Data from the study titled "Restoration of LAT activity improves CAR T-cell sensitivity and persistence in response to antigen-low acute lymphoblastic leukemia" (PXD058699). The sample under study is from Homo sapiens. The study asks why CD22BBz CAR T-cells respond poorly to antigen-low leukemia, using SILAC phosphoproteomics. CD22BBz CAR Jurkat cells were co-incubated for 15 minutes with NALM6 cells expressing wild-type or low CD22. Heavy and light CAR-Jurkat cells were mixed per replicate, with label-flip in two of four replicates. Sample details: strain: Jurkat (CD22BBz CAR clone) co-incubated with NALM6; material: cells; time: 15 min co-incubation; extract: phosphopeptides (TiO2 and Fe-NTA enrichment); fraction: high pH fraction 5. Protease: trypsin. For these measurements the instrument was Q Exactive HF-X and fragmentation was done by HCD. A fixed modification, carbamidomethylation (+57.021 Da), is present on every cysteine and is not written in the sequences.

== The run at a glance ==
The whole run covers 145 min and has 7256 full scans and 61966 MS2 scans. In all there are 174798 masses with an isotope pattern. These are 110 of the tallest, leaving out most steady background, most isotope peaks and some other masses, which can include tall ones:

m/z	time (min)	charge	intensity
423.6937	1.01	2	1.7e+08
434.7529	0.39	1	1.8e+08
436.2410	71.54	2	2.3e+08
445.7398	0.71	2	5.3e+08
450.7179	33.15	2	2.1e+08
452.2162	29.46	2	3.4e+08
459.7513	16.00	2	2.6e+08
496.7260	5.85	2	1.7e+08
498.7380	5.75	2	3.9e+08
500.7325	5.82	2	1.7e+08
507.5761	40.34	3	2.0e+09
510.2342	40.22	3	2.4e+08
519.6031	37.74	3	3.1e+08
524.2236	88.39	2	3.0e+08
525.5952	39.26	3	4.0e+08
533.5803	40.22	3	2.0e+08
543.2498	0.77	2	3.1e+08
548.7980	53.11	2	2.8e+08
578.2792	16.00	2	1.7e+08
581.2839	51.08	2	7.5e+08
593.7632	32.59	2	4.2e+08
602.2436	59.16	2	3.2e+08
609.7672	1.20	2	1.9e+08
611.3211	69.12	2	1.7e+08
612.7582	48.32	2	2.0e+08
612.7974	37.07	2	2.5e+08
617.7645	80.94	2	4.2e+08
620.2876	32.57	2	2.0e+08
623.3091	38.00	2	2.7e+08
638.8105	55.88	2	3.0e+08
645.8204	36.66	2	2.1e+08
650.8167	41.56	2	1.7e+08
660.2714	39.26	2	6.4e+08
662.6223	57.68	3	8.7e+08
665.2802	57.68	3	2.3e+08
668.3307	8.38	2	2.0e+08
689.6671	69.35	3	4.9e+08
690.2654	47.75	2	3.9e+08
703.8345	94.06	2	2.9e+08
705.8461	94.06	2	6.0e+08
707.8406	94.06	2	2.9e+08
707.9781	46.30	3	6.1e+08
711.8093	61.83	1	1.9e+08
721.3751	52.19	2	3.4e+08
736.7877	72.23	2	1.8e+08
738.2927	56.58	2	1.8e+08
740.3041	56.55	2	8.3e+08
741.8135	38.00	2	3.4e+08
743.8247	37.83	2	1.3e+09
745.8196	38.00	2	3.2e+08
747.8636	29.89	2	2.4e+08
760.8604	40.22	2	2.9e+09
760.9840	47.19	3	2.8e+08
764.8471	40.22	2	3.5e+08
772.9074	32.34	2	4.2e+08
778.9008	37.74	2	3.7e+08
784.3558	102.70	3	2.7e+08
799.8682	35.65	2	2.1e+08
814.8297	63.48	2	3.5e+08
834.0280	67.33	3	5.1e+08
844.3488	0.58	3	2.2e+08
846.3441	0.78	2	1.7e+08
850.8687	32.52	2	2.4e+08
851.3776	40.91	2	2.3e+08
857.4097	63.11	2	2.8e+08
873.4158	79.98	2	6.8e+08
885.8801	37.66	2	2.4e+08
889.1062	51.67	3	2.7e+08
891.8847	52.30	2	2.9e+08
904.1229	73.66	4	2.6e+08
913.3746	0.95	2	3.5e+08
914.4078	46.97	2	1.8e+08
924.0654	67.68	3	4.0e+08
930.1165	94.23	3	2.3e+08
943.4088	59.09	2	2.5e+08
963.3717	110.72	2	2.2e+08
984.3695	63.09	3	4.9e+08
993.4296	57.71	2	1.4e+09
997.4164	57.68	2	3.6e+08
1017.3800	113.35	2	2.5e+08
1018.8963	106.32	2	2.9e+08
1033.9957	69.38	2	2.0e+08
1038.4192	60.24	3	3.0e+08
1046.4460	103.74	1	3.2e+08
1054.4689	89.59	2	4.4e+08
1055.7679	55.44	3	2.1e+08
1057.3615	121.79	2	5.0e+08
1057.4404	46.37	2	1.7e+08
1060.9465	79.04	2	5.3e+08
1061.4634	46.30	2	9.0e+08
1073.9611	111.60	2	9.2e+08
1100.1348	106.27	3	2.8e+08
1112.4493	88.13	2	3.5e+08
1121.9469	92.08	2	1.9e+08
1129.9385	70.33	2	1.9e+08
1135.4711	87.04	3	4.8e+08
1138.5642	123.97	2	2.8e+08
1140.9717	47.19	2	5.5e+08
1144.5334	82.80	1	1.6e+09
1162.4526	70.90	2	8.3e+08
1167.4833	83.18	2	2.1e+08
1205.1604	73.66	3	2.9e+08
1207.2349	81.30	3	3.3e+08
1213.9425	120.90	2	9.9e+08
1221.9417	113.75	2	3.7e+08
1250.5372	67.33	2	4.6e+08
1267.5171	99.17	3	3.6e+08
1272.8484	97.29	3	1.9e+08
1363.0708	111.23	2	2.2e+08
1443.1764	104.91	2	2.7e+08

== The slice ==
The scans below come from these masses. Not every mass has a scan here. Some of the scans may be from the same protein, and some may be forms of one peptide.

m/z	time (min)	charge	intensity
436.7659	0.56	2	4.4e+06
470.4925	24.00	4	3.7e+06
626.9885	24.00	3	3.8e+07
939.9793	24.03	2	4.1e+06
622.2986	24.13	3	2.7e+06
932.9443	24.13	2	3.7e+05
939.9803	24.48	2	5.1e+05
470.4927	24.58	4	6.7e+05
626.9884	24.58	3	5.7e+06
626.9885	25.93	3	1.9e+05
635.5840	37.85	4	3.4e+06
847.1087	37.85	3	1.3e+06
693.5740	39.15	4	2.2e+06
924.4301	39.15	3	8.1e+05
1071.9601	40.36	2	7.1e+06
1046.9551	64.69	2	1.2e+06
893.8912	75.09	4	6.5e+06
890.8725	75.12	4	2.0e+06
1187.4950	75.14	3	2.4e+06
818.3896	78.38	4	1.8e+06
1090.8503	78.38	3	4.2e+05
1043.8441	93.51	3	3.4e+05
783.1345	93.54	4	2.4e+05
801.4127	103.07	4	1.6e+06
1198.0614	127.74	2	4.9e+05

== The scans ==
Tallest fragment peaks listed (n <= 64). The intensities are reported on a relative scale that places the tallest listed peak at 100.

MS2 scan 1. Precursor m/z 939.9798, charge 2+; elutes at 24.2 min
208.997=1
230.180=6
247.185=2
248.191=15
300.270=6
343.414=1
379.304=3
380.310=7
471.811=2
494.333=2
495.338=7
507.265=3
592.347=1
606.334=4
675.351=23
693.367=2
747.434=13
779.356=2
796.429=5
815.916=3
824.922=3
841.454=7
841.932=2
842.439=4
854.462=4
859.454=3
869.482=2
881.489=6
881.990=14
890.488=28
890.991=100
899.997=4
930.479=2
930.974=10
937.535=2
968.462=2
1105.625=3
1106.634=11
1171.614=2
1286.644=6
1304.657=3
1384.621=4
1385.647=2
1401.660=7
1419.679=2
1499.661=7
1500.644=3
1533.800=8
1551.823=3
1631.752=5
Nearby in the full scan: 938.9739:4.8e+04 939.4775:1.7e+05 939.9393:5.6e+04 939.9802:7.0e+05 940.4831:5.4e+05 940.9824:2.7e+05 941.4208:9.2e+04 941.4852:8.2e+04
What each peak is: precursor-H3PO4++ 890.991 | b7-H3PO4 675.351 | y2 248.191 | y15-H3PO4++ 747.434 | y11 1106.634 | precursor-H2O++ 930.974 | b16-H3PO4 1533.800 | y3 380.310 | b15-H3PO4 1401.660 | y4 495.338 | b15 1499.661 | y2-H2O 230.180 | b14-H3PO4 1286.644 | y15++ 796.429 | b16 1631.752 | b6 606.334 | b14 1384.621 | b5 507.265 | b17-H3PO4++ 815.916 | b13-H3PO4 1171.614 | y5-H2O 592.347
Shortlist:
* TADGR(+6.02)VS(+79.97)PAGGTLDDK(+4.03)PK(+4.03) (0.95)
Protein: HMG box transcription factor BBX (BBX, Q8WY36)

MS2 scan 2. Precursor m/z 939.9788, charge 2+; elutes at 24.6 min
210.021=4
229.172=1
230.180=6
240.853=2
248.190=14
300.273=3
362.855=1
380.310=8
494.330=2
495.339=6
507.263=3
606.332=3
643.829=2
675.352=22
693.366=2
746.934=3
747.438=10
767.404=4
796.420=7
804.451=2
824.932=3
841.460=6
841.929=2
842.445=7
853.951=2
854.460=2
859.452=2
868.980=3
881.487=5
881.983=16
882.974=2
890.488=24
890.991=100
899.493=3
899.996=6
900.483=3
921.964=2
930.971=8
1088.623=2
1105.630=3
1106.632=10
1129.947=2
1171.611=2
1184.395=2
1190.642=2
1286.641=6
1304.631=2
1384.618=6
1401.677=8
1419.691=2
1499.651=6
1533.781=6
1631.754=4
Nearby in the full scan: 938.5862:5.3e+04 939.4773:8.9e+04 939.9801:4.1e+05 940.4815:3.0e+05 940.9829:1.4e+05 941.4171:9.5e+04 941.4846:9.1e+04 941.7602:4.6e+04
Same precursor as scan 1 and at about the same time. Recurring here: that scan's b14, b15, b16, y2, y3, y4, y11 and y15++.
What each peak is: precursor-H3PO4++ 890.991 | b7-H3PO4 675.352 | y2 248.190 | y11 1106.632 | y15-H3PO4++ 747.438 | precursor-H2O++ 930.971 | y3 380.310 | b15-H3PO4 1401.677 | y15++ 796.420 | b14-H3PO4 1286.641 | y2-H2O 230.180 | b15 1499.651 | y4 495.339 | b16-H3PO4 1533.781 | b14 1384.618 | b16 1631.754 | b16-H3PO4++ 767.404 | b5 507.263 | b6 606.332 | y16++ isotope 854.460 | b13-H3PO4 1171.611 | y11-H2O 1088.623 | y16++ 853.951 | b14-H3PO4++ 643.829
Shortlist:
* TADGR(+6.02)VS(+79.97)PAGGTLDDK(+4.03)PK(+4.03) (0.95)
* TADGR(+6.02)VSPAGGT(+79.97)LDDK(+4.03)PK(+4.03) (0.05)
The fragments leave the site open.
Protein: HMG box transcription factor BBX (BBX, Q8WY36)

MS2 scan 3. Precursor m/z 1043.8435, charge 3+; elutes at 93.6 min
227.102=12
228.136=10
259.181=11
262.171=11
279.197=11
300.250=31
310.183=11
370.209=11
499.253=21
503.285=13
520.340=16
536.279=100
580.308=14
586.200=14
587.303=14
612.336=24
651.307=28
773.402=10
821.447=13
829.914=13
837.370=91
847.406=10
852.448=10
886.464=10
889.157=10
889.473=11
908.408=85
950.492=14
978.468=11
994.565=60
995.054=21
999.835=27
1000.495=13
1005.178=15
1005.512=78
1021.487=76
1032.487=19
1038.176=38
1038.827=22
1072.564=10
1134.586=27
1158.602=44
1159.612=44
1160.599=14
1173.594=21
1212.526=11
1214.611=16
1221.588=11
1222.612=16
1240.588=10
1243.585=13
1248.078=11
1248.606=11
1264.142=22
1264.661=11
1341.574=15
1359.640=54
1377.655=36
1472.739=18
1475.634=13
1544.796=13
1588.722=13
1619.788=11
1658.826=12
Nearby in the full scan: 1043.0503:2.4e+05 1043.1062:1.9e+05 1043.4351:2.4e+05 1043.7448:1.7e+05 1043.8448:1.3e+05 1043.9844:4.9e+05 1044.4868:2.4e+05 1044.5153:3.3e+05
What each peak is: precursor-NH3+++ 1038.176 | y23++ 1264.142 | y10 1173.594 | y26++ 1472.739 | y4 520.340 | y22++ 1214.611 | b12-NH3 1341.574 | b5-NH3 586.200 | y10++ 587.303 | y14 1544.796 | y15++ 829.914 | y15 1658.826 | b11-NH3 1212.526 | y2-NH3 262.171 | y2 279.197 | b23++ 1248.078 | y16++ 886.464 | y9 1072.564
Shortlist:
* QGS(+79.97)LHVGDEILEINGTNVTNHSVDQLQK(+4.03) (0.90)
Protein: 55 kDa erythrocyte membrane protein (MPP1, Q00013)

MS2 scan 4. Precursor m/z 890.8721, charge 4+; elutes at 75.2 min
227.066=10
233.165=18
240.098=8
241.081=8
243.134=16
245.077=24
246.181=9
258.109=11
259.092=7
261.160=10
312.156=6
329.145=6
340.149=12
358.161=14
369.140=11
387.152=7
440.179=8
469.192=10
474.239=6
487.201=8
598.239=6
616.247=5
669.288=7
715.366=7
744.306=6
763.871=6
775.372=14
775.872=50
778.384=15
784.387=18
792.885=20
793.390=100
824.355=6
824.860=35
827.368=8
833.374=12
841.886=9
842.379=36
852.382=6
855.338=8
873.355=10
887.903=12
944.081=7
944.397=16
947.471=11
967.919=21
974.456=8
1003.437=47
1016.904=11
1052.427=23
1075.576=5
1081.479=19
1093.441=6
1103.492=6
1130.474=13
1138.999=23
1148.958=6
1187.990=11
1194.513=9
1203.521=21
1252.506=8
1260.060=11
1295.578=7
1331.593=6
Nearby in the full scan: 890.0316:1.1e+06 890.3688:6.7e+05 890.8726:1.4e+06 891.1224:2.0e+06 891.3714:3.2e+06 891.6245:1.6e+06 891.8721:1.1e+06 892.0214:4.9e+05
What each peak is: y18-H3PO4++ 1003.437 | b2 245.077 | y18++ 1052.427 | y21-H3PO4++ 1138.999 | y17-H3PO4++ 967.919 | y22-H3PO4++ 1203.521 | y20-H3PO4++ 1081.479 | LE internal 243.134 | b3 358.161 | y20++ 1130.474 | y16-H3PO4++ 887.903 | b3-H2O 340.149 | y8 947.471 | y23-H3PO4++ 1260.060 | EEQ-H2O internal 369.140 | EQ internal 258.109 | y17++ 1016.904 | y21++ 1187.990 | b7 873.355 | b4-H2O 469.192 | b2-H2O 227.066 | y2 246.181 | EQ-H2O internal 240.098 | b4 487.201 | y22++ 1252.506 | b7-H2O 855.338 | EE-H2O internal 241.081 | EE internal 259.092 | EEQ internal 387.152 | y24-H3PO4++ 1295.578 | y15-H3PO4++ 852.382 | y8++ 474.239 | b6 744.306 | y12-H3PO4 1331.593 | b5-H2O 598.239 | QEA internal 329.145 | b5 616.247
Shortlist:
* EDLEEQEALEDGVACADEKAES(+79.97)DGEEKEEVK (0.99)
Protein: Small subunit processome component 20 homolog (UTP20, O75691)

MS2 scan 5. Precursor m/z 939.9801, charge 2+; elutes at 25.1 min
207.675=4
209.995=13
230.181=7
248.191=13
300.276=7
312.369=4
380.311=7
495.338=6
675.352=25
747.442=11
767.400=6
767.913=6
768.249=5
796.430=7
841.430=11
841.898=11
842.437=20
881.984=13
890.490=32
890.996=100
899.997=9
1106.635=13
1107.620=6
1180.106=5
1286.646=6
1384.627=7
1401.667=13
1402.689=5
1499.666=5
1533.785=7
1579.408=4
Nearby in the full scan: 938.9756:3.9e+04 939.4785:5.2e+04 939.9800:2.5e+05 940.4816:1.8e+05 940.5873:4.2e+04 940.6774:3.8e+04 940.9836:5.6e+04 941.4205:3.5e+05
The same precursor as scan 1. Recurring here: scan 1's b14, b15, y2, y3, y4, y11 and y15++.
What each peak is: precursor-H3PO4++ 890.996 | b7-H3PO4 675.352 | y2 248.191 | y11 1106.635 | b15-H3PO4 1401.667 | y15-H3PO4++ 747.442 | y15++ 796.430 | y3 380.311 | b16-H3PO4 1533.785 | y2-H2O 230.181 | b14 1384.627 | y4 495.338 | b16-H3PO4++ 767.400 | y14++ 767.913 | b14-H3PO4 1286.646 | b15 1499.666
Shortlist:
* TADGR(+6.02)VS(+79.97)PAGGTLDDK(+4.03)PK(+4.03) (0.90)
Protein: HMG box transcription factor BBX (BBX, Q8WY36)

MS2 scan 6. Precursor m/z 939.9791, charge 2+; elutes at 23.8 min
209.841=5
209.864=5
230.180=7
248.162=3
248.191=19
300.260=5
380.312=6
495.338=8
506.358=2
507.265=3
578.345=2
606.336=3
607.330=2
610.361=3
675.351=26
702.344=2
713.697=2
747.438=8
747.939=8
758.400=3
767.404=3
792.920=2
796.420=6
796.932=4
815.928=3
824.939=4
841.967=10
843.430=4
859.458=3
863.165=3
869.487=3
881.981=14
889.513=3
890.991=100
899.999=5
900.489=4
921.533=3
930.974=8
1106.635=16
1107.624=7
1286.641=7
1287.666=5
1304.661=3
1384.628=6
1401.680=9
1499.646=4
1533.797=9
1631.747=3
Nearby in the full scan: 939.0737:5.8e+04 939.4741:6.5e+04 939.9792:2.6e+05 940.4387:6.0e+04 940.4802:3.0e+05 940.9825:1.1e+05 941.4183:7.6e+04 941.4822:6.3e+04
Same precursor as scan 2. The peaks in common include that scan's b14, b15, b16, y2, y3, y4, y11 and y15++.
What each peak is: precursor-H3PO4++ 890.991 | b7-H3PO4 675.351 | y2 248.191 | y11 1106.635 | b15-H3PO4 1401.680 | b16-H3PO4 1533.797 | y4 495.338 | y15-H3PO4++ isotope 747.939 | y15-H3PO4++ 747.438 | precursor-H2O++ 930.974 | b14-H3PO4 1286.641 | y2-H2O 230.180 | y15++ 796.420 | y3 380.312 | b14 1384.628 | b15 1499.646 | b9-H3PO4 843.430 | b5 507.265 | b17-H3PO4++ 815.928 | b16-H3PO4++ 767.404 | b16 1631.747 | b6 606.336 | y5 610.361
Shortlist:
* TADGR(+6.02)VS(+79.97)PAGGTLDDK(+4.03)PK(+4.03) (0.99)
Protein: HMG box transcription factor BBX (BBX, Q8WY36)

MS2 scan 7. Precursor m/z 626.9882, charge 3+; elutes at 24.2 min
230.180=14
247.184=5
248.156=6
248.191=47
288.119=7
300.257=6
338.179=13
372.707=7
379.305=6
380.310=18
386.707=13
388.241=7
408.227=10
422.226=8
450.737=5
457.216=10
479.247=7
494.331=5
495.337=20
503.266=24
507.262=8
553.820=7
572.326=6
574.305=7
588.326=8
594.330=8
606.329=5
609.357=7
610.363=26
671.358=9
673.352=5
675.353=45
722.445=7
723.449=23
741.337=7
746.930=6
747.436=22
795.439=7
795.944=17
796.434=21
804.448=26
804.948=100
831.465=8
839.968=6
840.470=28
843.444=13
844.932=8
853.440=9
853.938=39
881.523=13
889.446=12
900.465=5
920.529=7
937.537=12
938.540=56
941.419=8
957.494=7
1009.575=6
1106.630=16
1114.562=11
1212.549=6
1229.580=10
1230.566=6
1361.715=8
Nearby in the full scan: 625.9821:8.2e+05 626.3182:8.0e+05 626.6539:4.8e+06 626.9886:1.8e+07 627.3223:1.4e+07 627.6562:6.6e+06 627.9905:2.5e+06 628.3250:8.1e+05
Same neutral mass as scan 2, at another charge and at about the same time. Shared peaks include that scan's b5, b6, y2, y3, y4, y11 and y16++.
What each peak is: y16-H3PO4++ 804.948 | y9 938.540 | y2 248.191 | b7-H3PO4 675.353 | y16++ 853.938 | y17-H3PO4++ 840.470 | y5 610.363 | y6 723.449 | y15-H3PO4++ 747.436 | y4 495.337 | y3 380.310 | y11 1106.630 | y2-H2O 230.180 | b9-H3PO4 843.444 | y8 881.523 | b8-H3PO4++ 386.707 | b7-H3PO4++ 338.179 | y17++ 889.446 | b6-H2O 588.326 | b5 507.262 | y16-H2O++ 844.932 | precursor-H3PO4+++ 594.330 | b9 941.419 | b9-H3PO4++ 422.226 | y9-H2O 920.529 | b11-H3PO4++ 479.247 | b3 288.119 | y11++ 553.820 | b11-H3PO4 957.494 | DK(+4.03) internal 248.156 | y10 1009.575 | b10-H3PO4++ 450.737 | b6 606.329 | b10-H3PO4 900.465
Shortlist:
* TADGR(+6.02)VS(+79.97)PAGGTLDDK(+4.03)PK(+4.03) (0.99)
Protein: HMG box transcription factor BBX (BBX, Q8WY36)

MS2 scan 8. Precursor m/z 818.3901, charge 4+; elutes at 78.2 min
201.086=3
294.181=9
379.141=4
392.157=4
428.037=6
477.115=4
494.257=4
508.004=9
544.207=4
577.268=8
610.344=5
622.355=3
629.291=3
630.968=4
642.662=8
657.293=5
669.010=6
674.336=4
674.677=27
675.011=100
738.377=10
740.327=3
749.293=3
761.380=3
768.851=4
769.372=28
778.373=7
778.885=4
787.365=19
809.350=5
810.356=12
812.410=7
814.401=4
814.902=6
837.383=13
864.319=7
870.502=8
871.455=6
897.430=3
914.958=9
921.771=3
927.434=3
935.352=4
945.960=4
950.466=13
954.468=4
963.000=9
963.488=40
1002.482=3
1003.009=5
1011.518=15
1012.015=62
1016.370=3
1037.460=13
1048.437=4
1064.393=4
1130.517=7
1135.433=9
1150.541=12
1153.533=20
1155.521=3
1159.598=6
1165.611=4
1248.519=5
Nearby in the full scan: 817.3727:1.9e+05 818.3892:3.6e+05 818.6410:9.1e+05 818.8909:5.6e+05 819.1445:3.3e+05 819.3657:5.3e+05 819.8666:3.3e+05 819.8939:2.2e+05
What each peak is: y18+++ 675.011 | y18++ 1012.015 | y17++ 963.488 | y9 1153.533 | b10-H3PO4 1037.460 | b11-H3PO4 1150.541 | b10 1135.433 | y16++ 914.958 | y17+++ 642.662 | y9++ 577.268 | y6 812.410 | y14++ 814.902 | y15++ 871.455 | y4 610.344 | PMEDAL internal 657.293 | y18-H2O++ 1003.009 | b11 1248.519 | PMEDA internal 544.207 | b9 1064.393 | PLT(+79.97) internal 392.157 | y17-H2O++ 954.468 | b5-H3PO4 494.257 | y7 927.434 | PLT(+79.97)PME internal 749.293 | b2 201.086
Shortlist:
* AEPLT(+79.97)PMEDALPPSLSGQAK(+4.03)PEDSDCHR(+6.02)K(+4.03) (0.90)
Protein: HMG box transcription factor BBX (BBX, Q8WY36)

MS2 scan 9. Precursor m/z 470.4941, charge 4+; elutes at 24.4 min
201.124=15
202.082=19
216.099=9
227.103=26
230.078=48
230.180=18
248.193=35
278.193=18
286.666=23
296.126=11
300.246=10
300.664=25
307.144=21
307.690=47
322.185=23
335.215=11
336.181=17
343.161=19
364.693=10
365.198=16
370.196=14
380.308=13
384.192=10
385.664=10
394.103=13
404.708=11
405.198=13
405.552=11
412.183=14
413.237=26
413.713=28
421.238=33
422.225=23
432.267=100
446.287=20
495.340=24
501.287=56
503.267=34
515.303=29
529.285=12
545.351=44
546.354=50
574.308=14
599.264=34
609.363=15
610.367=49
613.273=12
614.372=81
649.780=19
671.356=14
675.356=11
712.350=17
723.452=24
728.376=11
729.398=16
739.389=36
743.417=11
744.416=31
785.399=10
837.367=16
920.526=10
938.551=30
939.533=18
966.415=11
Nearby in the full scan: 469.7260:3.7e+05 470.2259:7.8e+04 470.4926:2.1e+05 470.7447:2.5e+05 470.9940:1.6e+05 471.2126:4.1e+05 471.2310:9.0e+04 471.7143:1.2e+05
Same neutral mass as scan 5, in a different charge state. Shared peaks include scan 5's y2, y3 and y4.
What each peak is: y5 610.367 | y2 248.193 | y9 938.551 | y6 723.452 | y4 495.340 | b9-H3PO4++ 422.225 | y2-H2O 230.180 | y3 380.308 | b7-H3PO4 675.356 | y9-H2O 920.526
Shortlist:
* TADGR(+6.02)VS(+79.97)PAGGTLDDK(+4.03)PK(+4.03) (0.80)
* T(+79.97)ADGR(+6.02)VSPAGGTLDDK(+4.03)PK(+4.03) (0.10)
The fragments leave the site open.
Protein: HMG box transcription factor BBX (BBX, Q8WY36)

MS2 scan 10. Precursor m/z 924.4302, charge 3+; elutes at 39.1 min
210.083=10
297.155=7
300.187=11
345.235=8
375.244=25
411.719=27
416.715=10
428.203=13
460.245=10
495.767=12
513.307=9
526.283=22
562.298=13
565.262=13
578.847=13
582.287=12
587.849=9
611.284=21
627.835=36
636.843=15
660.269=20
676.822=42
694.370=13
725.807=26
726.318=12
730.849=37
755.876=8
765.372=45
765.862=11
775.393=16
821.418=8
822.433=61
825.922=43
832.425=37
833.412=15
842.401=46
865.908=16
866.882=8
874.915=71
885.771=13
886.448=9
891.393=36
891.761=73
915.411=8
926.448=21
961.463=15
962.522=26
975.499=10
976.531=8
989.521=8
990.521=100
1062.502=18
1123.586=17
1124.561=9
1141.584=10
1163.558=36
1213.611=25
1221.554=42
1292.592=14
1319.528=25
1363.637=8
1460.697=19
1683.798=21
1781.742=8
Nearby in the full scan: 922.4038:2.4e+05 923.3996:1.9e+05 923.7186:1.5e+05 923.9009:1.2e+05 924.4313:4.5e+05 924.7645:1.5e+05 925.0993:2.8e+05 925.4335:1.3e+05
What each peak is: b9 990.521 | precursor-H3PO4+++ 891.761 | b7 822.433 | y16-H3PO4++ 842.401 | y13++ 730.849 | y7 832.425 | y10 1163.558 | y16++ 891.393 | b7++ 411.719 | a9 962.522 | b12-H3PO4 1213.611 | b4 526.283 | y18-H3PO4++ 926.448 | y16-H3PO4 1683.798 | y13 1460.697 | y9 1062.502 | y6 775.393 | y8 961.463 | y11 1292.592 | PAQPAP internal 562.298 | y3 428.203 | b6 694.370 | y4 565.262 | y10++ 582.287 | b9++ 495.767 | b2 300.187 | y7++ 416.715 | b8++ 460.245 | y16 1781.742 | b15-H3PO4++ 755.876 | y12 1363.637 | PAQ internal 297.155
Shortlist:
* R(+6.02)HPEPAQPAPGS(+79.97)PAETTEGPLHCSR(+6.02) (0.99)
Protein: Zinc finger protein 142 (ZNF142, P52746)

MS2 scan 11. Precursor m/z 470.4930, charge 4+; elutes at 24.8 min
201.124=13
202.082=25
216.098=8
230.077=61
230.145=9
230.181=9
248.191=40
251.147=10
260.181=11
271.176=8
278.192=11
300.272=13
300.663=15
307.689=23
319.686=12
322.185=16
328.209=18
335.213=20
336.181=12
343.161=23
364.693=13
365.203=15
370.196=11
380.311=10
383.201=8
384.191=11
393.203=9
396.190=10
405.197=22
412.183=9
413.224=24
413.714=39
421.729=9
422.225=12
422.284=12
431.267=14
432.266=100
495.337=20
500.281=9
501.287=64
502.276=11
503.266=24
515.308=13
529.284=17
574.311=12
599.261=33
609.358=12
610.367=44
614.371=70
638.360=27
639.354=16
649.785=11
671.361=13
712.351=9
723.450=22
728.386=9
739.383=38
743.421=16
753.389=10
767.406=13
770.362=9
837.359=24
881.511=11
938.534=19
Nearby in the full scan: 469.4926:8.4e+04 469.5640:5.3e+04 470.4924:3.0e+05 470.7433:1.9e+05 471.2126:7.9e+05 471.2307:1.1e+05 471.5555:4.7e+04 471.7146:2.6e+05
The same neutral mass as scan 7, in a different charge state. The peaks in common include that scan's y2, y3, y4, y5, y6, y8 and y9.
What each peak is: y5 610.367 | y2 248.191 | y6 723.450 | y4 495.337 | y9 938.534 | b16-H3PO4++ 767.406 | b9-H3PO4++ 422.225 | y8 881.511 | PAGGT internal 384.191 | y3 380.311 | y2-H2O 230.181 | GGT internal 216.098
Shortlist:
* TADGR(+6.02)VS(+79.97)PAGGTLDDK(+4.03)PK(+4.03) (0.85)
* T(+79.97)ADGR(+6.02)VSPAGGTLDDK(+4.03)PK(+4.03) (0.05)
The fragments leave the site open.
Protein: HMG box transcription factor BBX (BBX, Q8WY36)

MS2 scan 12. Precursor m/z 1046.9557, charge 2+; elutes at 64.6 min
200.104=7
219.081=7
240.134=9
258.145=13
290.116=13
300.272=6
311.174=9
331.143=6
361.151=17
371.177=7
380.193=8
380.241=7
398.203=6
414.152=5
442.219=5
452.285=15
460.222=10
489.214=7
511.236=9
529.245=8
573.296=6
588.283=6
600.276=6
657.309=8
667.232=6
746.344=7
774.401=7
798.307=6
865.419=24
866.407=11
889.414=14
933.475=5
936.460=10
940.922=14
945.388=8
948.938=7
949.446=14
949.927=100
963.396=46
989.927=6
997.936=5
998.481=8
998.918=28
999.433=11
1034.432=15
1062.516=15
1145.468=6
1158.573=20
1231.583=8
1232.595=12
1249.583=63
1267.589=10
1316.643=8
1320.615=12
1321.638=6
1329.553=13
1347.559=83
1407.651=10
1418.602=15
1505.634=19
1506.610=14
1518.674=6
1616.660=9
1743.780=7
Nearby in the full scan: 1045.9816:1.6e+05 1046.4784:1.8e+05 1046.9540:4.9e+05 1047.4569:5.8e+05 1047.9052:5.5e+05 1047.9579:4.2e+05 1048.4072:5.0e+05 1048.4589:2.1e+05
What each peak is: y12 1347.559 | y12-H3PO4 1249.583 | y8 963.396 | y8-H3PO4 865.419 | y14 1505.634 | ASMA internal 361.151 | y9 1034.432 | y13 1418.602 | y4 452.285 | y12-H2O 1329.553 | ASM internal 290.116 | b3 258.145 | y13-H3PO4 1320.615 | b5 460.222 | y9-H3PO4 936.460 | y14-H3PO4 1407.651 | b3-H2O 240.134 | y15-NH3 1616.660 | y8-H2O 945.388 | b7-H2O 657.309 | b4-H2O 371.177 | SM internal 219.081 | b8 746.344 | AQ internal 200.104 | MAQ internal 331.143 | y10-H2O 1145.468 | b6 588.283
Shortlist:
* VASMAQSAPSEAPSCS(+79.97)PFGK(+4.03) (0.85)
Protein: 55 kDa erythrocyte membrane protein (MPP1, Q00013)

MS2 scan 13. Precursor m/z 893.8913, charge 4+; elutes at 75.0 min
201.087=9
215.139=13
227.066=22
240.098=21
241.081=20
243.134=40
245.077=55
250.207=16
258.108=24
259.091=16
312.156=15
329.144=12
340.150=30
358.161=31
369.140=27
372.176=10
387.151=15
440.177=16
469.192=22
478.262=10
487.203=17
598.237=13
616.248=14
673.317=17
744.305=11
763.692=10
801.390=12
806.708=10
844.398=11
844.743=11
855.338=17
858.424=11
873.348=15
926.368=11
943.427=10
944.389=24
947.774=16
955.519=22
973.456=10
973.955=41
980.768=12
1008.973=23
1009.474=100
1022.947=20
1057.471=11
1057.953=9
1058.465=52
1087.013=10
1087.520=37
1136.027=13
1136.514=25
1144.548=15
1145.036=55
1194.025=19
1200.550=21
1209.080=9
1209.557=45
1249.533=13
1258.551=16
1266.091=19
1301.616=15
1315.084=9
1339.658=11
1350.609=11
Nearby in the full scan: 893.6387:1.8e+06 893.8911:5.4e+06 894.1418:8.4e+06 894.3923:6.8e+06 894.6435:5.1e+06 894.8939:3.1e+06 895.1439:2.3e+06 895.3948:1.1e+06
Relative to scan 4, this peptide measures about 12.08 Da heavier. Recurring here: scan 4's b2, b3, b4, b5, b6 and b7. Moved by the same mass, divided by the ion's charge: that scan's y17++ to 1022.947, y18++ to 1058.465, y20++ to 1136.514, y21++ to 1194.025, y22++ to 1258.551.
What each peak is: y18-H3PO4++ 1009.474 | b2 245.077 | y21-H3PO4++ 1145.036 | y18++ 1058.465 | y22-H3PO4++ 1209.557 | y17-H3PO4++ 973.955 | LE internal 243.134 | y20-H3PO4++ 1087.520 | b3 358.161 | b3-H2O 340.150 | EEQ-H2O internal 369.140 | y20++ 1136.514 | EQ internal 258.108 | b8 944.389 | b4-H2O 469.192 | b2-H2O 227.066 | y8 955.519 | EQ-H2O internal 240.098 | y17++ 1022.947 | EE-H2O internal 241.081 | y23-H3PO4++ 1266.091 | y21++ 1194.025 | b7-H2O 855.338 | b4 487.203 | y2 250.207 | EE internal 259.091 | y22++ 1258.551 | y24-H3PO4++ 1301.616 | EEQ internal 387.151 | b7 873.348 | b5 616.248 | y22-H2O++ 1249.533 | LE-CO internal 215.139 | b5-H2O 598.237 | QEA internal 329.144 | b6 744.305 | b8-H2O 926.368 | y12-H3PO4 1339.658 | y24++ 1350.609 | b9 1057.471 | y15-H3PO4++ 858.424 | LEE internal 372.176 | y8++ 478.262 | EA internal 201.087 | y23++ 1315.084
Shortlist:
* EDLEEQEALEDGVACADEK(+4.03)AES(+79.97)DGEEK(+4.03)EEVK(+4.03) (0.99)
Protein: Small subunit processome component 20 homolog (UTP20, O75691)

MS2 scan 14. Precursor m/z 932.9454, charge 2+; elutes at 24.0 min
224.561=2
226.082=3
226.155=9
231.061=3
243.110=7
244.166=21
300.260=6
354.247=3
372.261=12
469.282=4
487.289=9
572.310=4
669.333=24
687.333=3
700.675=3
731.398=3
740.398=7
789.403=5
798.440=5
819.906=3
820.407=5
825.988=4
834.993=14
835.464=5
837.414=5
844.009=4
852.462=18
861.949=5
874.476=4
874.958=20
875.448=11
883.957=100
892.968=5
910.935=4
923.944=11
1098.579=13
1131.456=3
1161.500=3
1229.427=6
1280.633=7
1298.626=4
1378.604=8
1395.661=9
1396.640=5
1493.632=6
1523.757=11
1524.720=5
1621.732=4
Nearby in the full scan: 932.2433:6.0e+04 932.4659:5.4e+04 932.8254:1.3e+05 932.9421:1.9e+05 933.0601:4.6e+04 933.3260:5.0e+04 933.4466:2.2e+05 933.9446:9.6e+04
What each peak is: precursor-H3PO4++ 883.957 | b7-H3PO4 669.333 | y2 244.166 | y11 1098.579 | y3 372.261 | b16-H3PO4 1523.757 | precursor-H2O++ 923.944 | y4 487.289 | y2-H2O 226.155 | b15-H3PO4 1395.661 | b14 1378.604 | y15-H3PO4++ 740.398 | b14-H3PO4 1280.633 | b15 1493.632 | y7-H2O 798.440 | b16 1621.732 | y4-H2O 469.282 | DD internal 231.061
Shortlist:
* TADGRVS(+79.97)PAGGTLDDKPK (0.90)
Protein: HMG box transcription factor BBX (BBX, Q8WY36)

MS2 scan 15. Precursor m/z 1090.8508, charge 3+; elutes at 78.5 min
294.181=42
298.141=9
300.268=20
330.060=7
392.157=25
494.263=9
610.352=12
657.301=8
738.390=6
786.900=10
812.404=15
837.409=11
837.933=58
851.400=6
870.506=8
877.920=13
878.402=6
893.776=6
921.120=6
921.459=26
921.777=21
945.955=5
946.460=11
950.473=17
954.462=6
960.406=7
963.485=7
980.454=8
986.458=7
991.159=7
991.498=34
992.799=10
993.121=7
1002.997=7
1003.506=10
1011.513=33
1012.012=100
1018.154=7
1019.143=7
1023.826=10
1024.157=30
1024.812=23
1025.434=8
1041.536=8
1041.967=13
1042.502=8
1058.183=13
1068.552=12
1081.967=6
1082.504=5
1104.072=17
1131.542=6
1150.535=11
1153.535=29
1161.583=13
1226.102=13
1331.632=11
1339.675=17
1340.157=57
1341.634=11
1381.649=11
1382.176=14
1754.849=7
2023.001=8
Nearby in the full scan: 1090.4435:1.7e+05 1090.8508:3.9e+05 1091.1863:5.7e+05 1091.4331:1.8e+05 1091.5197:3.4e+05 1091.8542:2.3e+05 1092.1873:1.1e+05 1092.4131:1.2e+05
Same neutral mass as scan 8, at another charge and at about the same time. Recurring here: that scan's y4, y6, y9, y17++ and y18++.
What each peak is: y18++ 1012.012 | y24++ 1340.157 | y27+++ 1024.157 | y9 1153.535 | PLT(+79.97) internal 392.157 | y20++ 1104.072 | y11-NH3 1339.675 | y6 812.404 | precursor-H3PO4+++ 1058.183 | y21++ 1161.583 | y22++ 1226.102 | y4 610.352 | y19++ 1068.552 | y24-NH3++ 1331.632 | b11-H3PO4 1150.535 | y25-H3PO4++ 1381.649 | y18-NH3++ 1003.506 | b3 298.141 | b5-H3PO4 494.263 | y18 2023.001 | y18-H2O++ 1002.997 | y17++ 963.485 | b8-H3PO4 851.400
Shortlist:
* AEPLT(+79.97)PMEDALPPSLSGQAK(+4.03)PEDSDCHR(+6.02)K(+4.03) (0.90)
Protein: HMG box transcription factor BBX (BBX, Q8WY36)

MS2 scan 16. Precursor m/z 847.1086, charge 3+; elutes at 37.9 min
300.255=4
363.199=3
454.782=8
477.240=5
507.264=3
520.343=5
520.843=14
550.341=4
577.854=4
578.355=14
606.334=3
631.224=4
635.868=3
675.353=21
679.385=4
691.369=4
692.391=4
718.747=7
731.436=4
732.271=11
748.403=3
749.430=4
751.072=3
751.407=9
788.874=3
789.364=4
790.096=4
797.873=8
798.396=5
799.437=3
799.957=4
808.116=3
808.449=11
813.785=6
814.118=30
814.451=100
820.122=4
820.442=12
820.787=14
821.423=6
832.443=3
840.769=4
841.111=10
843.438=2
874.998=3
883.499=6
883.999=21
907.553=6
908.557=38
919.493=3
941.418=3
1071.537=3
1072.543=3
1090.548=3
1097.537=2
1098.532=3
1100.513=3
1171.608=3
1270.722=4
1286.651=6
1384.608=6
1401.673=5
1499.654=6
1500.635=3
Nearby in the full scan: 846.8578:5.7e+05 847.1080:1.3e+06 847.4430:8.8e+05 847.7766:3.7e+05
Compared with scan 1, this peptide measures about 660.36 Da heavier. Shared peaks include scan 1's b5, b6 and b15. Moved by the same mass: scan 1's y2 to 908.557 (y7 here).
What each peak is: precursor-H3PO4+++ 814.451 | y7 908.557 | y16++ 883.999 | b7-H3PO4 675.353 | y8++ 520.843 | y9++ 578.355 | precursor-H2O+++ 841.111 | y20+++ 751.407 | y7++ 454.782 | b15 1499.654 | b14-H3PO4 1286.651 | b15-H3PO4 1401.673 | y5 679.385 | y4 550.341 | y14++ 799.957 | y10 1270.722 | b5 507.264 | y10++ 635.868 | b9 941.418 | b6 606.334 | y16-H2O++ 874.998 | b13-H3PO4 1171.608 | b9-H3PO4 843.438
Shortlist:
* TADGR(+6.02)VS(+79.97)PAGGTLDDK(+4.03)PK(+4.03)EQLQR(+6.02) (0.90)
Protein: HMG box transcription factor BBX (BBX, Q8WY36)

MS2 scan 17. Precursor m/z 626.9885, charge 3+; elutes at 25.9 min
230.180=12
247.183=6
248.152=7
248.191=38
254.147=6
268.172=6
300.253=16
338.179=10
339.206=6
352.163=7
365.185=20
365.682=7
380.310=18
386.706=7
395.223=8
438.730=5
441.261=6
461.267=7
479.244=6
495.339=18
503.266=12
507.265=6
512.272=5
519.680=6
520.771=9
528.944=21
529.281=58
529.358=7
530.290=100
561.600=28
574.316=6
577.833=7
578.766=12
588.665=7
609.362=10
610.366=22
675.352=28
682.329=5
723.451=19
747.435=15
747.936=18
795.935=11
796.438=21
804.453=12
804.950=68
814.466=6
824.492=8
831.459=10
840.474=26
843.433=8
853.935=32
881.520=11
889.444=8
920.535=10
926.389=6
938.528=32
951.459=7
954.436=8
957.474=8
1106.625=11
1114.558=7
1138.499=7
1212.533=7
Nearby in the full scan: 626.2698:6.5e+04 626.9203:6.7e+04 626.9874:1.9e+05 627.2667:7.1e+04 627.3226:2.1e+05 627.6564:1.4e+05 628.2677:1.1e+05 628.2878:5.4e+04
The same neutral mass as scan 6, in a different charge state, but 2 min later. Shared peaks include scan 6's b5, y2, y3, y4, y5, y11 and y15++.
What each peak is: y16-H3PO4++ 804.950 | y2 248.191 | y16++ 853.935 | y9 938.528 | b7-H3PO4 675.352 | y17-H3PO4++ 840.474 | y5 610.366 | y15++ 796.438 | y6 723.451 | y3 380.310 | y15-H3PO4++ isotope 747.936 | y4 495.339 | y15-H3PO4++ 747.435 | b12++ 578.766 | y2-H2O 230.180 | y8 881.520 | y11 1106.625 | y9-H2O 920.535 | b7-H3PO4++ 338.179 | b11-H3PO4 957.474 | y7 824.492 | y17++ 889.444 | b9-H3PO4 843.433 | DK(+4.03) internal 248.152 | b8-H3PO4++ 386.706 | b12-H2O 1138.499 | y9-NH3++ 461.267 | y8++ 441.261 | b11-H3PO4++ 479.244 | b5 507.265
Shortlist:
* TADGR(+6.02)VS(+79.97)PAGGTLDDK(+4.03)PK(+4.03) (0.99)
Protein: HMG box transcription factor BBX (BBX, Q8WY36)

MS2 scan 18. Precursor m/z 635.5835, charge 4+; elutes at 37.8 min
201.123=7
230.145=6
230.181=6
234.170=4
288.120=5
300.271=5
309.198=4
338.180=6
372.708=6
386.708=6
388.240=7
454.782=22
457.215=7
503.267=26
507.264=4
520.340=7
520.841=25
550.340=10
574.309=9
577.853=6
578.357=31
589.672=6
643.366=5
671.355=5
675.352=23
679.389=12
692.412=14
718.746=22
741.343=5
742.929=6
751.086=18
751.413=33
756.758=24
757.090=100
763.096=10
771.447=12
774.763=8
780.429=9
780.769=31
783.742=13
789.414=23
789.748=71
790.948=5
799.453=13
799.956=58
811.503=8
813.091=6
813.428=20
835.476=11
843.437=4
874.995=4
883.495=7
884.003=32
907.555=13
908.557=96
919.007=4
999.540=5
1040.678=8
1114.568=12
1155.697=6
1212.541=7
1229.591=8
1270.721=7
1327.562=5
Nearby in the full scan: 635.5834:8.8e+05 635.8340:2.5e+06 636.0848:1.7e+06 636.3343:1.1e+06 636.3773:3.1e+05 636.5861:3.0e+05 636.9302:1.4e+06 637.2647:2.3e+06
Same neutral mass as scan 16, at another charge and at about the same time. The peaks in common include scan 16's y7, y7++, y8++, y9++, y10, y14++, y16++ and y20+++.
What each peak is: y7 908.557 | y21+++ 789.748 | y14++ 799.956 | y20+++ 751.413 | y16++ 884.003 | y9++ 578.357 | y8++ 520.841 | b7-H3PO4 675.352 | y7++ 454.782 | y22+++ 813.428 | y11++ 692.412 | y13++ 771.447 | y5 679.389 | y15++ 835.476 | y4 550.340 | y6 811.503 | y8 1040.678 | y10 1270.721 | b8-H3PO4++ 386.708 | b7-H3PO4++ 338.180 | y9 1155.697 | y12++ 742.929 | K(+4.03)P internal 230.181 | y16+++ 589.672 | b3 288.120 | y14-H2O++ 790.948 | y16-H2O++ 874.995 | b9-H3PO4 843.437 | y2 309.198 | b5 507.264
Shortlist:
* TADGR(+6.02)VS(+79.97)PAGGTLDDK(+4.03)PK(+4.03)EQLQR(+6.02) (0.98)
Protein: HMG box transcription factor BBX (BBX, Q8WY36)

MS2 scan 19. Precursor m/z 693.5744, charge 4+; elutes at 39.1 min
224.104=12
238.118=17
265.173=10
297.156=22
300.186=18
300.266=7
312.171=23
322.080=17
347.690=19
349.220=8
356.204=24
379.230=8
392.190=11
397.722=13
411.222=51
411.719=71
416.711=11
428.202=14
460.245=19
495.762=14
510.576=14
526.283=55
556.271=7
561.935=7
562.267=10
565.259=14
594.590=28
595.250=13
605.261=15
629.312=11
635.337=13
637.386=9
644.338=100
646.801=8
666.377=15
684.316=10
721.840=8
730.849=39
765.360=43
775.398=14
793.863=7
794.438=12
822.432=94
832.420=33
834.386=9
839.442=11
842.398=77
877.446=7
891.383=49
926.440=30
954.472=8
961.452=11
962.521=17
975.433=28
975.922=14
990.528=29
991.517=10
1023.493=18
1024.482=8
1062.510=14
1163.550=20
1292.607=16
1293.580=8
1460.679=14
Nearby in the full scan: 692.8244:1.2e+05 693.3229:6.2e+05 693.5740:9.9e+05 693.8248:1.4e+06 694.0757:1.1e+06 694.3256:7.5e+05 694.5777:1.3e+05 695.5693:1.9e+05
The same neutral mass as scan 10, at another charge and at about the same time. The peaks in common include scan 10's y7++, y8, y9, y10, y11, y13, y13++ and y16++.
What each peak is: b7 822.432 | y16-H3PO4++ 842.398 | b7++ 411.719 | b4 526.283 | y16++ 891.383 | y14-H3PO4++ 765.360 | y13++ 730.849 | y7 832.420 | y18-H3PO4++ 926.440 | b9 990.528 | y18++ 975.433 | y16+++ 594.590 | b5++ 312.171 | PAQ internal 297.156 | y10 1163.550 | b6++ 347.690 | b8++ 460.245 | b2 300.186 | a9 962.521 | PGS(+79.97) internal 322.080 | y11 1292.607 | y4 565.259 | y3 428.202 | y9 1062.510 | b9++ 495.762 | y13 1460.679 | y6 775.398 | a7 794.438 | y8 961.452 | y7++ 416.711 | y11++ 646.801 | y13-H2O++ 721.840 | b12-H2O 1293.580 | b3-H2O 379.230 | y15-H3PO4++ 793.863
Shortlist:
* R(+6.02)HPEPAQPAPGS(+79.97)PAETTEGPLHCSR(+6.02) (0.99)
Protein: Zinc finger protein 142 (ZNF142, P52746)

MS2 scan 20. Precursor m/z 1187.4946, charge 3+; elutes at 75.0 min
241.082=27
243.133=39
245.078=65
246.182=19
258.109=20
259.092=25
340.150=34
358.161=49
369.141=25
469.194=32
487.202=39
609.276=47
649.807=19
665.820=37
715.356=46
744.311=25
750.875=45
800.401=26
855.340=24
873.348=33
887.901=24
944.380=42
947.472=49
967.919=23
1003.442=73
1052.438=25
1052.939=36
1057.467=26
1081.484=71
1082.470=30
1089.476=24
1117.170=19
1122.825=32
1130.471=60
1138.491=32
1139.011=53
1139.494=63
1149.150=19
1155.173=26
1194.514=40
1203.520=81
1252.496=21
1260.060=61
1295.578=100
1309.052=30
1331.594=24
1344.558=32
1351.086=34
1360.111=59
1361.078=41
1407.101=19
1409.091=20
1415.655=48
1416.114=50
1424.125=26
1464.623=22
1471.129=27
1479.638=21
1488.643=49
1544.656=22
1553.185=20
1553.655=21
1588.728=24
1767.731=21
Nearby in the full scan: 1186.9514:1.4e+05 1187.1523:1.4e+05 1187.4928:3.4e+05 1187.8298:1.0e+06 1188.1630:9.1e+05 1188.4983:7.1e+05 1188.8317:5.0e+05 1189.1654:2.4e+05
The same neutral mass as scan 4, in a different charge state and at about the same time. The peaks in common include scan 4's b4, b6, b7, y2, y8, y18++, y20++ and y22++.
What each peak is: y24-H3PO4++ 1295.578 | y22-H3PO4++ 1203.520 | y18-H3PO4++ 1003.442 | y20-H3PO4++ 1081.484 | b2 245.078 | y23-H3PO4++ 1260.060 | y20++ 1130.471 | y25-H3PO4++ 1360.111 | y21-H3PO4++ 1139.011 | b3 358.161 | y8 947.472 | y27-H3PO4++ 1488.643 | b8 944.380 | LE internal 243.133 | b4 487.202 | y18++ isotope 1052.939 | b3-H2O 340.150 | b7 873.348 | y24++ 1344.558 | b4-H2O 469.194 | y23++ 1309.052 | EE-H2O internal 241.082 | y26-H3PO4++ 1424.125 | b9 1057.467 | b6 744.311 | EE internal 259.092 | y18++ 1052.438 | b7-H2O 855.340 | y16-H3PO4++ 887.901 | y12-H3PO4 1331.594 | y14-H3PO4 1588.728 | y17-H3PO4++ 967.919 | y26-NH3++ 1464.623 | b28-H3PO4++ 1544.656 | y22++ 1252.496 | EQ internal 258.109 | y25++ 1409.091 | y28-H3PO4++ 1553.185 | y2 246.182
Shortlist:
* EDLEEQEALEDGVACADEKAES(+79.97)DGEEKEEVK (0.99)
Protein: Small subunit processome component 20 homolog (UTP20, O75691)

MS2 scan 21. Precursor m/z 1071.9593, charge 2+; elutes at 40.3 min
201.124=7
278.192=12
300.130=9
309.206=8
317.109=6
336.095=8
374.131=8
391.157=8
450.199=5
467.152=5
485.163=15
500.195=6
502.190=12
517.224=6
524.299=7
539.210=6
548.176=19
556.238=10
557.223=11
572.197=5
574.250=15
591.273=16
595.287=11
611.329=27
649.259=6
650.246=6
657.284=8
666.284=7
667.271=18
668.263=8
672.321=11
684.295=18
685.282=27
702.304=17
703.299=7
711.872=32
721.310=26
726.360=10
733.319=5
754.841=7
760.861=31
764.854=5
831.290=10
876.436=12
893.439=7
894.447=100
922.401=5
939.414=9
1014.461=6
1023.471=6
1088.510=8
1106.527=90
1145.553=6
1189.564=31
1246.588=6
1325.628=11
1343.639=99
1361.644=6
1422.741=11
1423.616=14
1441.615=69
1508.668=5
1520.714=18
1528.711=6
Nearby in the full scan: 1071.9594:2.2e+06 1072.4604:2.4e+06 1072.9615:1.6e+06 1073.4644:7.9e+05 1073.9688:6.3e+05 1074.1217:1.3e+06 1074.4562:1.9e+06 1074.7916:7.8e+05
What each peak is: y10 894.447 | y15-H3PO4 1343.639 | y12 1106.527 | y15 1441.615 | y13-H3PO4 1189.564 | y7 611.329 | b7-NH3 685.282 | y15++ 721.310 | PGT(+79.97)PD internal 548.176 | b7-H2O 684.295 | b7 702.304 | b6 574.250 | y15-H2O 1423.616 | y10-H2O 876.436 | y15-H3PO4++ 672.321 | y13-H3PO4++ 595.287 | b6-NH3 557.223 | y8 726.360 | b6-H2O 556.238 | b10-H3PO4 939.414 | NGQ internal 300.130 | SDNG internal 374.131 | y3 309.206 | PGT(+79.97) internal 336.095 | y12-H2O 1088.510 | b2 201.124 | y6 524.299 | y17-H3PO4 1528.711 | y14-H3PO4 1246.588 | b5 517.224 | SDN internal 317.109 | b5-NH3 500.195 | y17-H3PO4++ 764.854
Shortlist:
* SLSDNGQPGT(+79.97)PDPADSGGTSAK(+4.03) (0.99)
Protein: Small subunit processome component 20 homolog (UTP20, O75691)

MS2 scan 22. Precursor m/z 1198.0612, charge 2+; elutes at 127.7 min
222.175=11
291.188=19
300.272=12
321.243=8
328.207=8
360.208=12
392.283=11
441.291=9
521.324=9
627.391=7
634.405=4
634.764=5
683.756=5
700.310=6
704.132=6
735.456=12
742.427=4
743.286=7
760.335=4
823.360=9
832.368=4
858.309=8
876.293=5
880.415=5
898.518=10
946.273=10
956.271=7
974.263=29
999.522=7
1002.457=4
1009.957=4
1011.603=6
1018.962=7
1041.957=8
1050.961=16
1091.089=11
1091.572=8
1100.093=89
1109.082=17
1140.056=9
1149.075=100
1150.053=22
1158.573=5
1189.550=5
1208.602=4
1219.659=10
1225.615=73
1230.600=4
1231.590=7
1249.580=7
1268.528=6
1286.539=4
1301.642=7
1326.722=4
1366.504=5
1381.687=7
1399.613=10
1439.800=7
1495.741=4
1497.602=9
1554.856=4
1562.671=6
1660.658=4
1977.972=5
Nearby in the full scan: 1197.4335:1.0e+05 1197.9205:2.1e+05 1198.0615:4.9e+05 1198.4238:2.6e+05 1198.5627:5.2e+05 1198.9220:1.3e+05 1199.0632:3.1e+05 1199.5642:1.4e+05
What each peak is: precursor-H3PO4++ 1149.075 | b2 291.188 | b3-H3PO4 360.208 | y7 735.456 | y4 392.283 | y2 222.175 | y8 898.518 | b12-H3PO4 1399.613 | y5 521.324 | b12 1497.602 | b7-H3PO4 858.309 | y3 321.243 | b6-H3PO4 743.286 | y9 1011.603 | b13-H3PO4 1562.671 | b12-H3PO4++ 700.310 | b11-H2O++ 683.756 | b11-H2O 1366.504 | precursor-NH3++ 1189.550 | b13 1660.658 | b11-H3PO4 1286.539 | y14 1554.856 | y6 634.405 | b14-H3PO4++ 832.368
Shortlist:
* R(+6.02)QS(+79.97)SES(+79.97)DIESVIYTIEAVAK(+4.03) (0.50)
* R(+6.02)QS(+79.97)S(+79.97)ESDIESVIYTIEAVAK(+4.03) (0.30)
* R(+6.02)QSS(+79.97)ES(+79.97)DIESVIYTIEAVAK(+4.03) (0.15)
The fragments leave the site open.
Protein: HMG box transcription factor BBX (BBX, Q8WY36)

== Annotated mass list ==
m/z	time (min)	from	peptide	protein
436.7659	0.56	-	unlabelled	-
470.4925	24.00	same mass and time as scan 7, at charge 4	TADGR(+6.02)VS(+79.97)PAGGTLDDK(+4.03)PK(+4.03)	BBX
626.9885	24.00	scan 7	TADGR(+6.02)VS(+79.97)PAGGTLDDK(+4.03)PK(+4.03)	BBX
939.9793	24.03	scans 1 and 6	TADGR(+6.02)VS(+79.97)PAGGTLDDK(+4.03)PK(+4.03)	BBX
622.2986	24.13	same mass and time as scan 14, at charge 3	TADGRVS(+79.97)PAGGTLDDKPK	BBX
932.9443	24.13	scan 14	TADGRVS(+79.97)PAGGTLDDKPK	BBX
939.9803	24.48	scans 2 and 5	TADGR(+6.02)VS(+79.97)PAGGTLDDK(+4.03)PK(+4.03) (site uncertain)	BBX
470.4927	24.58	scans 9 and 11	TADGR(+6.02)VS(+79.97)PAGGTLDDK(+4.03)PK(+4.03) (site uncertain)	BBX
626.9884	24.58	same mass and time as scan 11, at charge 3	TADGR(+6.02)VS(+79.97)PAGGTLDDK(+4.03)PK(+4.03) (site uncertain)	BBX
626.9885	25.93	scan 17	TADGR(+6.02)VS(+79.97)PAGGTLDDK(+4.03)PK(+4.03)	BBX
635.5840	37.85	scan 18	TADGR(+6.02)VS(+79.97)PAGGTLDDK(+4.03)PK(+4.03)EQLQR(+6.02)	BBX
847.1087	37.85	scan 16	TADGR(+6.02)VS(+79.97)PAGGTLDDK(+4.03)PK(+4.03)EQLQR(+6.02)	BBX
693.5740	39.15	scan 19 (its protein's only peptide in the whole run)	R(+6.02)HPEPAQPAPGS(+79.97)PAETTEGPLHCSR(+6.02)	ZNF142 (rests on one peptide)
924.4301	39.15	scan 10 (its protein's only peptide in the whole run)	R(+6.02)HPEPAQPAPGS(+79.97)PAETTEGPLHCSR(+6.02)	ZNF142 (rests on one peptide)
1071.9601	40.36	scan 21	SLSDNGQPGT(+79.97)PDPADSGGTSAK(+4.03)	UTP20
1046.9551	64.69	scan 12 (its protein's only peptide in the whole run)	VASMAQSAPSEAPSCS(+79.97)PFGK(+4.03)	MPP1 (rests on one peptide)
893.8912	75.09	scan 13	EDLEEQEALEDGVACADEK(+4.03)AES(+79.97)DGEEK(+4.03)EEVK(+4.03)	UTP20
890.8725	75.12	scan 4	EDLEEQEALEDGVACADEKAES(+79.97)DGEEKEEVK	UTP20
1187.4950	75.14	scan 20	EDLEEQEALEDGVACADEKAES(+79.97)DGEEKEEVK	UTP20
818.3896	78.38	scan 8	AEPLT(+79.97)PMEDALPPSLSGQAK(+4.03)PEDSDCHR(+6.02)K(+4.03)	BBX
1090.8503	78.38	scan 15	AEPLT(+79.97)PMEDALPPSLSGQAK(+4.03)PEDSDCHR(+6.02)K(+4.03)	BBX
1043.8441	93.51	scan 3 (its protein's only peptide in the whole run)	QGS(+79.97)LHVGDEILEINGTNVTNHSVDQLQK(+4.03)	MPP1 (rests on one peptide)
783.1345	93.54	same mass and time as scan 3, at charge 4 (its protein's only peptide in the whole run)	QGS(+79.97)LHVGDEILEINGTNVTNHSVDQLQK(+4.03)	MPP1 (rests on one peptide)
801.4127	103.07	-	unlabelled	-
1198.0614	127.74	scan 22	R(+6.02)QS(+79.97)SES(+79.97)DIESVIYTIEAVAK(+4.03) (site uncertain)	BBX

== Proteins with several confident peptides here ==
- Scans 1, 2, 5, 6, 7, 8, 9, 11, 14, 15, 16, 17, 18 and 22: 4 peptides of HMG box transcription factor BBX (BBX, Q8WY36). These scans cover residues 476-495, 574-602 and 838-860 of its 941 residues.
- Scans 3 and 12: 2 peptides of 55 kDa erythrocyte membrane protein (MPP1, Q00013). These scans cover residues 108-135 and 228-247 of its 466 residues.
- Scans 4, 13, 20 and 21: 2 peptides of Small subunit processome component 20 homolog (UTP20, O75691). These scans cover residues 1732-1753 and 2580-2610 of its 2785 residues.